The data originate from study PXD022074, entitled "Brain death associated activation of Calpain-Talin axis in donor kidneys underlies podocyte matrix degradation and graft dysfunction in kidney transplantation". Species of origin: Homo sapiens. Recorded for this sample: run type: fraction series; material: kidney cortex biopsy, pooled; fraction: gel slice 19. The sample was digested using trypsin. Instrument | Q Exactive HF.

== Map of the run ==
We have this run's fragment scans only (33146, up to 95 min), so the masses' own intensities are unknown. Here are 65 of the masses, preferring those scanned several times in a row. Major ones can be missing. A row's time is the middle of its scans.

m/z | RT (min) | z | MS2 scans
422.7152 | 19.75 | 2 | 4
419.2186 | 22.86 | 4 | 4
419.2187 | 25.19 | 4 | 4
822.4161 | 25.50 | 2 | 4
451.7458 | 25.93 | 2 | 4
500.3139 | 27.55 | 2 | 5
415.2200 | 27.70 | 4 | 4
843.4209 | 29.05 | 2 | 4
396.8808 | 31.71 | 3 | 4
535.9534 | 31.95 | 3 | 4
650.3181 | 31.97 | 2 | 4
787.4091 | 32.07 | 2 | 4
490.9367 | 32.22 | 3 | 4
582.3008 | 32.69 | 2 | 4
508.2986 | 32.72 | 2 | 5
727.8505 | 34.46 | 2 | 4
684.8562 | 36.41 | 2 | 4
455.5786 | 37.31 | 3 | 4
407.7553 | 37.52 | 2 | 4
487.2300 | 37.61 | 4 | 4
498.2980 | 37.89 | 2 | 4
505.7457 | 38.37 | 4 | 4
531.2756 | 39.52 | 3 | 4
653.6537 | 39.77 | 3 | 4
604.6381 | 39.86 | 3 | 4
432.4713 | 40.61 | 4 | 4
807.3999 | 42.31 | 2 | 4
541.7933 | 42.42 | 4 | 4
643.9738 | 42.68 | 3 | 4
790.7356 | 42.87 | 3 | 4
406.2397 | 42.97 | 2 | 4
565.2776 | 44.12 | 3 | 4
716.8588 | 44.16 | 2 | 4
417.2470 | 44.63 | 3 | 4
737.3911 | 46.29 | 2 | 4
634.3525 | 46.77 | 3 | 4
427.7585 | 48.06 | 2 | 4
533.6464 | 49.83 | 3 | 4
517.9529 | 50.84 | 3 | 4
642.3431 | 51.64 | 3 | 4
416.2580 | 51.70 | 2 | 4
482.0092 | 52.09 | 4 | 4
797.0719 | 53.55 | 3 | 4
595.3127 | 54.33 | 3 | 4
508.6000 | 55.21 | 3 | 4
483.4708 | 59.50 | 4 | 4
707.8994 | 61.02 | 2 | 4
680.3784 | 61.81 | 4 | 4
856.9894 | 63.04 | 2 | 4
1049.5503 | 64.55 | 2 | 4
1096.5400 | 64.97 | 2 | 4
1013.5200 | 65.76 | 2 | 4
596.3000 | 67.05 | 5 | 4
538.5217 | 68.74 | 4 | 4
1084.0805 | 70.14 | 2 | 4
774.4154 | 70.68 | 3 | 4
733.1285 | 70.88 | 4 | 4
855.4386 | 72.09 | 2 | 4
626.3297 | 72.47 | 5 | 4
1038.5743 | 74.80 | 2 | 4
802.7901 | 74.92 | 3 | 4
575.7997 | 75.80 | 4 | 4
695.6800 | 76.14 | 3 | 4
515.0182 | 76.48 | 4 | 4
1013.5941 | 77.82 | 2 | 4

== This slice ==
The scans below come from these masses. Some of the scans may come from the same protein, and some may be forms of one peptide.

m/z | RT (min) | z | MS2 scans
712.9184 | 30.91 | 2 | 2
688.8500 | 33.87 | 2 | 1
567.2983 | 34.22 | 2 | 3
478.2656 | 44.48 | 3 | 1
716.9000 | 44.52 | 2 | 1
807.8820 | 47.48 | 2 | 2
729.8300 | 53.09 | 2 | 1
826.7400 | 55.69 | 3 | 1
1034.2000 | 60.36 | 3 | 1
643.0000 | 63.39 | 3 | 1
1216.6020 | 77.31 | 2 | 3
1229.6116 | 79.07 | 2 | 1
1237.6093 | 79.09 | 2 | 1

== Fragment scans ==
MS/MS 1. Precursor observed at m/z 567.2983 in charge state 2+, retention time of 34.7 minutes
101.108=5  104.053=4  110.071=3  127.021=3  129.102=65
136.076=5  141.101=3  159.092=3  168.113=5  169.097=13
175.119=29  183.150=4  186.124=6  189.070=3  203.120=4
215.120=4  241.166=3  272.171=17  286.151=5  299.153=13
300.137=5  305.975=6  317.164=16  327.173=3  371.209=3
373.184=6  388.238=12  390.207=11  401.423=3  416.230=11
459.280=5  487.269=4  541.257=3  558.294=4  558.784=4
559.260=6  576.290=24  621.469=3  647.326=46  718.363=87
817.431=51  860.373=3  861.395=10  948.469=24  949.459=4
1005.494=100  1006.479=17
What each peak is:
- 175.119: y(1)
- 390.207: y(3)
- 576.290: y(4)
- 647.326: y(5)
- 718.363: y(6)
- 817.431: y(7)
- 948.469: y(8)
- 1005.494: y(9)
- 186.124: b(2)
- 317.164: b(3)
- 416.230: b(4)
- 487.269: b(5)
- 286.151: y(2)-17
- 373.184: y(3)-17
- 559.260: y(4)-17
- 168.113: b(2)-18
- 169.097: b(2)-17
- 299.153: b(3)-18
- 300.137: b(3)-17
- 101.108: a(1)
- 388.238: a(4)
- 558.294: precursor-18^2
- 558.784: precursor-17^2
- 189.070: int. GM
- 104.053: M immonium
- 159.092: W immonium
Candidate: KGMVAAWSQR (prob. 99%)
Protein: Ribosyldihydronicotinamide dehydrogenase [quinone] (NQO2, P16083)

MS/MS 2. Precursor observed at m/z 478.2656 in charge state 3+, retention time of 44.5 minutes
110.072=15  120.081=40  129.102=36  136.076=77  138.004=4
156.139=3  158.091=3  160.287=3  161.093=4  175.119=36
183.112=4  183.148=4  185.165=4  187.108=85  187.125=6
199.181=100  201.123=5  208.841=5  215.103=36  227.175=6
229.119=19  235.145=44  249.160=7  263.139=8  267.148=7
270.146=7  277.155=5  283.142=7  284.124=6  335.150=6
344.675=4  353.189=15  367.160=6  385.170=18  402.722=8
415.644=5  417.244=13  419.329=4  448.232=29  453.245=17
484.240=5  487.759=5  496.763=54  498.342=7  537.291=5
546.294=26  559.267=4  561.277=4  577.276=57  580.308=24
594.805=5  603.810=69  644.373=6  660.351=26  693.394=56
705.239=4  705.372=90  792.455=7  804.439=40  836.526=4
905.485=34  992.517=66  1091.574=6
What each peak is:
- 175.119: y(1)
- 335.150: y(2)
- 448.232: y(3)
- 577.276: y(4)
- 705.372: y(5)
- 353.189: y(5)^2
- 804.439: y(6)
- 402.722: y(6)^2
- 905.485: y(7)
- 453.245: y(7)^2
- 992.517: y(8)
- 496.763: y(8)^2
- 1091.574: y(9)
- 546.294: y(9)^2
- 603.810: y(10)^2
- 660.351: y(11)^2
- 227.175: b(2)
- 158.091: y(1)-17
- 559.267: y(4)-18
- 344.675: y(5)-17^2
- 487.759: y(8)-18^2
- 537.291: y(9)-18^2
- 594.805: y(10)-18^2
- 199.181: a(2)
- 183.112: int. TV-18
- 187.108: int. VS
- 201.123: int. TV
- 215.103: int. DV
- 229.119: int. ID
Candidate: IIDVSTVKELC[+57.0215]R (prob. 99%)
Protein: Oligoribonuclease, mitochondrial (REXO2, Q9Y3B8)

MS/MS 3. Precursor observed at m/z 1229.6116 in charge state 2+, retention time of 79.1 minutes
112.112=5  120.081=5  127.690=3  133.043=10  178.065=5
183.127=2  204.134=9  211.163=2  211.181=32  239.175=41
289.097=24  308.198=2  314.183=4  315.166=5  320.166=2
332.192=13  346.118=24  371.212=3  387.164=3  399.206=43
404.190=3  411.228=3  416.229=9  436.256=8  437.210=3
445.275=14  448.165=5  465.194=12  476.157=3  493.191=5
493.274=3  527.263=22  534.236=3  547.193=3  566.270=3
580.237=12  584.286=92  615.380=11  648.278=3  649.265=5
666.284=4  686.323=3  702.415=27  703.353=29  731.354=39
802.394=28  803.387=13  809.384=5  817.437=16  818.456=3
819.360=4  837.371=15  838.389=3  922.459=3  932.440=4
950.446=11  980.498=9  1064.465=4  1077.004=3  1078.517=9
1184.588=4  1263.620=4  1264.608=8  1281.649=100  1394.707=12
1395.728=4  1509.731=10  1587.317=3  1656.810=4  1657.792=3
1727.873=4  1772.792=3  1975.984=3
What each peak is:
- 204.134: y(2)
- 332.192: y(3)
- 445.275: y(4)
- 615.380: y(6)
- 702.415: y(7)
- 817.437: y(8)
- 980.498: y(9)
- 1184.588: y(11)
- 1281.649: y(12)
- 1656.810: y(15)
- 1727.873: y(16)
- 239.175: b(2)
- 399.206: b(3)
- 527.263: b(4)
- 584.286: b(5)
- 731.354: b(6)
- 802.394: b(7)
- 314.183: y(3)-18
- 315.166: y(3)-17
- 1263.620: y(12)-18
- 1264.608: y(12)-17
- 566.270: b(5)-18
- 932.440: b(8)-17
- 211.181: a(2)
- 371.212: a(3)
- 703.353: a(6)
- 289.097: int. C[+57.0215]Q
- 346.118: int. C[+57.0215]QG
- 404.190: int. QGFA
- 580.237: int. PGFYD
- 120.081: F immonium
- 133.043: C(cam) immonium
Candidate: [+26.0157]-VLC[+57.0215]QGFAFDIPGFYDSGLLQGK (prob. 90%)
Protein: Ribosyldihydronicotinamide dehydrogenase [quinone] (NQO2, P16083)

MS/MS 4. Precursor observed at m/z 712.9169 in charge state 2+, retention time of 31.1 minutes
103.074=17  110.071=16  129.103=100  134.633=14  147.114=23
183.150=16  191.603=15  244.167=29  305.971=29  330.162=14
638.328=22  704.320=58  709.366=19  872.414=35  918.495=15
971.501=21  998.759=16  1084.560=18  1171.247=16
What each peak is:
- 147.114: y(1)
- 244.167: y(2)
- 638.328: y(5)
- 709.366: y(6)
- 971.501: y(8)
- 129.103: y(1)-18
- 110.071: H immonium
Candidate: KVLIVYAHQEPK (prob. 99%)
Protein: Ribosyldihydronicotinamide dehydrogenase [quinone] (NQO2, P16083)

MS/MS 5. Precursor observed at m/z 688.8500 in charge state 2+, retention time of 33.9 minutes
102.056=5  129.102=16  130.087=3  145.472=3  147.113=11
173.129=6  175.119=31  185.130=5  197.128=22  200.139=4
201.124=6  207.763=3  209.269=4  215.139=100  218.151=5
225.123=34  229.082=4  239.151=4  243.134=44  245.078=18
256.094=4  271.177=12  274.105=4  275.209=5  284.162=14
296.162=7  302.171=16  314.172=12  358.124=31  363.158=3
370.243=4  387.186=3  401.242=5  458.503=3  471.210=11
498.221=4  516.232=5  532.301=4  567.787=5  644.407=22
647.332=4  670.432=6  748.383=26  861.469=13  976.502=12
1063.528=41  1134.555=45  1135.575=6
What each peak is:
- 147.113: y(1)
- 275.209: y(2)
- 647.332: y(5)
- 748.383: y(6)
- 861.469: y(7)
- 976.502: y(8)
- 1063.528: y(9)
- 1134.555: y(10)
- 567.787: y(10)^2
- 243.134: b(2)
- 314.172: b(3)
- 516.232: b(5)
- 129.102: y(1)-18
- 130.087: y(1)-17
- 225.123: b(2)-18
- 296.162: b(3)-18
- 498.221: b(5)-18
- 102.056: a(1)
- 215.139: a(2)
- 185.130: int. LA
- 245.078: int. DE
- 256.094: int. ASD-18
- 274.105: int. ASD
- 387.186: int. LASD
Candidate: [+42.0106]-SLASDITDEQKK (prob. 70%)
Protein: Ribosyldihydronicotinamide dehydrogenase [quinone] (NQO2, P16083), if the peptide is right

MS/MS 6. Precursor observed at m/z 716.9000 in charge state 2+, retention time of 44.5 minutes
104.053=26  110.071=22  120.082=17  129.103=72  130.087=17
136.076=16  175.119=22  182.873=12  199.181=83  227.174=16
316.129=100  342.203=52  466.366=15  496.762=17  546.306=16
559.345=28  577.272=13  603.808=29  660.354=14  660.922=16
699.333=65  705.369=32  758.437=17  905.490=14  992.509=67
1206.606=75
Same neutral mass as scan 2, at another charge and at about the same time. Shared peaks include scan 2's y(4), y(5), y(7), y(8), y(8)^2, y(9)^2, y(10)^2 and y(11)^2.
What each peak is:
- 175.119: y(1)
- 577.272: y(4)
- 705.369: y(5)
- 905.490: y(7)
- 992.509: y(8)
- 496.762: y(8)^2
- 546.306: y(9)^2
- 1206.606: y(10)
- 603.808: y(10)^2
- 660.354: y(11)^2
- 227.174: b(2)
- 342.203: b(3)
- 199.181: a(2)
Candidate: IIDVSTVKELC[+57.0215]R (prob. 90%)
Protein: Oligoribonuclease, mitochondrial (REXO2, Q9Y3B8)

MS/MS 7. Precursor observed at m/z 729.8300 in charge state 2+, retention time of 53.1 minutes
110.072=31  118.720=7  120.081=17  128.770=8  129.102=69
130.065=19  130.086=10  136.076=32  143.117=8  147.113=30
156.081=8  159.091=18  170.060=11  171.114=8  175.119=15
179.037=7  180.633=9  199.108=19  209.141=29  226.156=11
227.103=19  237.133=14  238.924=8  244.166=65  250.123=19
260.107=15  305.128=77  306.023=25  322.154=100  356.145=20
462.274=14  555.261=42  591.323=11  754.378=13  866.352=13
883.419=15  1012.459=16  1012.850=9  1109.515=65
What each peak is:
- 147.113: y(1)
- 244.166: y(2)
- 462.274: y(4)
- 591.323: y(5)
- 754.378: y(6)
- 883.419: y(7)
- 1012.459: y(8)
- 1109.515: y(9)
- 555.261: y(9)^2
- 129.102: y(1)-18
- 130.086: y(1)-17
- 226.156: y(2)-18
- 322.154: a(2)
- 199.108: int. PE-28
- 227.103: int. PE
- 356.145: int. PEE
- 120.081: F immonium
- 136.076: Y immonium
- 159.091: W immonium
Candidate: WYPEEYEFAPK (prob. 99%)
Protein: Oligoribonuclease, mitochondrial (REXO2, Q9Y3B8)

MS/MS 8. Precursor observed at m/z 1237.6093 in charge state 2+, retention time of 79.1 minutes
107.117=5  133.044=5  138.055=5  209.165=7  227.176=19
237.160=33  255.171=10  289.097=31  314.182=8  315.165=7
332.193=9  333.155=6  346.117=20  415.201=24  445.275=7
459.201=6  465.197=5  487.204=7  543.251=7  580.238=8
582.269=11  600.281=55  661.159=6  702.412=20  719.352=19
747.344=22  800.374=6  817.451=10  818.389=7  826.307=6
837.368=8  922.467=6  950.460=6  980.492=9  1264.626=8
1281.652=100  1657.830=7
Compared with scan 3, this peptide measures about 16.00 Da heavier. Recurring here: that scan's y(3), y(4), y(7), y(8), y(9) and y(12). Moved by the same mass: scan 3's b(2) to 255.171, b(3) to 415.201, b(4) to 543.251, b(5) to 600.281, b(6) to 747.344.
What each peak is:
- 332.193: y(3)
- 445.275: y(4)
- 702.412: y(7)
- 817.451: y(8)
- 980.492: y(9)
- 1281.652: y(12)
- 255.171: b(2)
- 415.201: b(3)
- 543.251: b(4)
- 600.281: b(5)
- 747.344: b(6)
- 818.389: b(7)
- 314.182: y(3)-18
- 315.165: y(3)-17
- 1264.626: y(12)-17
- 237.160: b(2)-18
- 582.269: b(5)-18
- 800.374: b(7)-18
- 227.176: a(2)
- 719.352: a(6)
- 289.097: int. C[+57.0215]Q
- 333.155: int. QGF
- 346.117: int. C[+57.0215]QG
- 459.201: int. LC[+57.0215]QG
- 580.238: int. PGFYD
- 133.044: C(cam) immonium
Candidate: [+42.0106]-VLC[+57.0215]QGFAFDIPGFYDSGLLQGK (prob. 90%)
Protein: Ribosyldihydronicotinamide dehydrogenase [quinone] (NQO2, P16083)

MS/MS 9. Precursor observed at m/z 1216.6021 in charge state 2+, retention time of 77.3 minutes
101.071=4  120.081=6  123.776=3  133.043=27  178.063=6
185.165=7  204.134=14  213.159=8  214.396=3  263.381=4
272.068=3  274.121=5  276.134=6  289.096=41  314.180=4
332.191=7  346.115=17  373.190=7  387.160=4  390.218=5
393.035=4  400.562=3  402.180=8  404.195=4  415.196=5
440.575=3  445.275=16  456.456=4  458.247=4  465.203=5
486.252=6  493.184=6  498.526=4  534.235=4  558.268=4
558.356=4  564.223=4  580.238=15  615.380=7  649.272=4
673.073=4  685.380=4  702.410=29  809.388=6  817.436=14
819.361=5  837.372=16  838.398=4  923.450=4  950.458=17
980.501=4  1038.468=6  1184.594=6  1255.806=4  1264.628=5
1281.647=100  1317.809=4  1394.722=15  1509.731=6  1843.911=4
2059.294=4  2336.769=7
Relative to scan 3, the neutral mass is about 26.02 Da lighter. Recurring here: that scan's y(3), y(4), y(6), y(7), y(8), y(9), y(11) and y(12). Moved by the same mass: that scan's b(2) to 213.159, b(3) to 373.190, b(5) to 558.268.
What each peak is:
- 204.134: y(2)
- 332.191: y(3)
- 445.275: y(4)
- 558.356: y(5)
- 615.380: y(6)
- 702.410: y(7)
- 817.436: y(8)
- 980.501: y(9)
- 1184.594: y(11)
- 1281.647: y(12)
- 1394.722: y(13)
- 213.159: b(2)
- 373.190: b(3)
- 558.268: b(5)
- 923.450: b(8)
- 1038.468: b(9)
- 314.180: y(3)-18
- 685.380: y(7)-17
- 1264.628: y(12)-17
- 185.165: a(2)
- 274.121: int. LC[+57.0215]
- 276.134: int. GFA
- 289.096: int. C[+57.0215]Q
- 346.115: int. C[+57.0215]QG
- 402.180: int. LC[+57.0215]Q
- 493.184: int. C[+57.0215]QGF
- 580.238: int. PGFYD
- 101.071: Q immonium
- 120.081: F immonium
- 133.043: C(cam) immonium
Candidate: VLC[+57.0215]QGFAFDIPGFYDSGLLQGK (prob. 99%)
Protein: Ribosyldihydronicotinamide dehydrogenase [quinone] (NQO2, P16083)

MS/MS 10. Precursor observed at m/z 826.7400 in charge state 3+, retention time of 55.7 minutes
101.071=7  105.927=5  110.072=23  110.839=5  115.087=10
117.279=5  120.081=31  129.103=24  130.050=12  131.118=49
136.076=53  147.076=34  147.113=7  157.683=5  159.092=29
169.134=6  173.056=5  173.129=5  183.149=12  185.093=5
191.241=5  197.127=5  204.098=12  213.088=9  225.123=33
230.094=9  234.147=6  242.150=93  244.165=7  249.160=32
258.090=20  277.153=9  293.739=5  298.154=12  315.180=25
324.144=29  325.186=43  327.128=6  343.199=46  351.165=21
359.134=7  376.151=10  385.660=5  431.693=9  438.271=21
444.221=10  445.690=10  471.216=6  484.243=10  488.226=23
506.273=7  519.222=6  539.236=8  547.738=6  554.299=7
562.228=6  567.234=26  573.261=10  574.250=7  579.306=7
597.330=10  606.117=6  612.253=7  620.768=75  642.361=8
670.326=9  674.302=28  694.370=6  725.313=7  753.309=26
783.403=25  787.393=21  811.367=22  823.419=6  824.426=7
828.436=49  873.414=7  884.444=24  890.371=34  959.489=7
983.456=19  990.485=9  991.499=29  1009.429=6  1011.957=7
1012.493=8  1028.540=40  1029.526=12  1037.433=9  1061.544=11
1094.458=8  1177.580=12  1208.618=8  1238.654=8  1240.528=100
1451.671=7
What each peak is:
- 147.076: y(1)
- 204.098: y(2)
- 351.165: y(3)
- 488.226: y(4)
- 674.302: y(5)
- 811.367: y(6)
- 983.456: y(8)
- 1240.528: y(10)
- 620.768: y(10)^2
- 1011.957: y(16)^2
- 242.150: b(2)
- 343.199: b(3)
- 642.361: b(5)
- 1028.540: b(8)
- 130.050: y(1)-17
- 612.253: y(10)-17^2
- 225.123: b(2)-17
- 325.186: b(3)-18
- 438.271: b(4)-18
- 554.299: b(9)-18^2
- 230.094: int. PC[+57.0215]-28
- 258.090: int. PC[+57.0215]
- 315.180: int. WK
- 324.144: int. HW
- 444.221: int. WKE
- 471.216: int. WHF
- 484.243: int. KEEP
- 567.234: int. PC[+57.0215]TAH
- 753.309: int. PC[+57.0215]TAHW
- 101.071: Q immonium
- 110.072: H immonium
- 120.081: F immonium
- 159.092: W immonium
Candidate: LQTIWKEEPIPC[+57.0215]TAHWHFGQ (prob. 99%)
Protein: Ribosyldihydronicotinamide dehydrogenase [quinone] (NQO2, P16083)

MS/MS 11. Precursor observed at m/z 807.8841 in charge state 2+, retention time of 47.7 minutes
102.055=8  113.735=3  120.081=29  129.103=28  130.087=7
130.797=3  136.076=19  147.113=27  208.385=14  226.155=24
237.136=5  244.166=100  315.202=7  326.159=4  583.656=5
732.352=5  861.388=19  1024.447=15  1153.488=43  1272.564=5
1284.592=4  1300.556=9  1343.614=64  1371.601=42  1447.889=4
What each peak is:
- 147.113: y(1)
- 244.166: y(2)
- 315.202: y(3)
- 1272.564: y(10)
- 732.352: b(5)
- 861.388: b(6)
- 1024.447: b(7)
- 1153.488: b(8)
- 1300.556: b(9)
- 1371.601: b(10)
- 129.103: y(1)-18
- 130.087: y(1)-17
- 226.155: y(2)-18
- 326.159: b(2)-17
- 102.055: E immonium
- 120.081: F immonium
- 136.076: Y immonium
Candidate: RWYPEEYEFAPK (prob. 98%)
Protein: Oligoribonuclease, mitochondrial (REXO2, Q9Y3B8)

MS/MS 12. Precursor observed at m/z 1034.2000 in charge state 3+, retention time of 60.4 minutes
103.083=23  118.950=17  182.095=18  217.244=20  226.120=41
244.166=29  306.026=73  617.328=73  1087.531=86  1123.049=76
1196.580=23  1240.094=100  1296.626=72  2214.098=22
What each peak is:
- 1087.531: y(19)^2
- 1123.049: y(20)^2
- 1196.580: y(21)^2
- 1240.094: y(22)^2
- 1296.626: y(23)^2
Candidate: VLAPQISFAPEIASEEERKGMVAAWSQR (prob. 60%)
Protein: Ribosyldihydronicotinamide dehydrogenase [quinone] (NQO2, P16083), if the peptide is right

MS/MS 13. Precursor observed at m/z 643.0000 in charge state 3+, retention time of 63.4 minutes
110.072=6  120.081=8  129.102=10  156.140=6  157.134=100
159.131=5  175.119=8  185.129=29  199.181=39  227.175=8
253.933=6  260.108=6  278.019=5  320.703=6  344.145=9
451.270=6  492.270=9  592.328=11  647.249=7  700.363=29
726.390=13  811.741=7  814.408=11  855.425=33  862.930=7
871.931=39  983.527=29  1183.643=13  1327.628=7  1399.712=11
What each peak is:
- 175.119: y(1)
- 726.390: y(5)
- 855.425: y(6)
- 983.527: y(7)
- 492.270: y(7)^2
- 1183.643: y(9)
- 592.328: y(9)^2
- 1399.712: y(11)
- 700.363: y(11)^2
- 814.408: y(13)^2
- 871.931: y(14)^2
- 185.129: b(2)
- 862.930: y(14)-18^2
- 157.134: a(2)
- 344.145: int. LDD
- 120.081: F immonium
Candidate: ALDDISESIKELQFYR (prob. 99%)
Protein: Oligoribonuclease, mitochondrial (REXO2, Q9Y3B8)

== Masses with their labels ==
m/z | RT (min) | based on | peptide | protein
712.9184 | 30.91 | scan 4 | KVLIVYAHQEPK | NQO2
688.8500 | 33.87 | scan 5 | [+42.0106]-SLASDITDEQKK (uncertain) | NQO2, if the peptide is right
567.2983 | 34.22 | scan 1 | KGMVAAWSQR | NQO2
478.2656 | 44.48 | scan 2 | IIDVSTVKELC[+57.0215]R | REXO2
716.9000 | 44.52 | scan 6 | IIDVSTVKELC[+57.0215]R | REXO2
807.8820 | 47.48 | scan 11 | RWYPEEYEFAPK | REXO2
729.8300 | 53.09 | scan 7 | WYPEEYEFAPK | REXO2
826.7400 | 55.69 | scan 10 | LQTIWKEEPIPC[+57.0215]TAHWHFGQ | NQO2
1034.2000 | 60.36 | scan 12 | VLAPQISFAPEIASEEERKGMVAAWSQR (uncertain) | NQO2, if the peptide is right
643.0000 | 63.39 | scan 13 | ALDDISESIKELQFYR | REXO2
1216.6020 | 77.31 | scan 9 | VLC[+57.0215]QGFAFDIPGFYDSGLLQGK | NQO2
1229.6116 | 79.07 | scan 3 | [+26.0157]-VLC[+57.0215]QGFAFDIPGFYDSGLLQGK | NQO2
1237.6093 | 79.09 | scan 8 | [+42.0106]-VLC[+57.0215]QGFAFDIPGFYDSGLLQGK | NQO2

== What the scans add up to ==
- Scans 1, 3, 4, 8, 9 and 10: 4 peptides of Ribosyldihydronicotinamide dehydrogenase [quinone] (NQO2, P16083). These scans cover residues 5-16, 120-141 and 202-231 of its 231 residues. Scans 5 and 12 may belong here too.
- Scans 2, 6, 7, 11 and 13: 4 peptides of Oligoribonuclease, mitochondrial (REXO2, Q9Y3B8). These scans cover residues 166-189 and 196-211 of its 237 residues.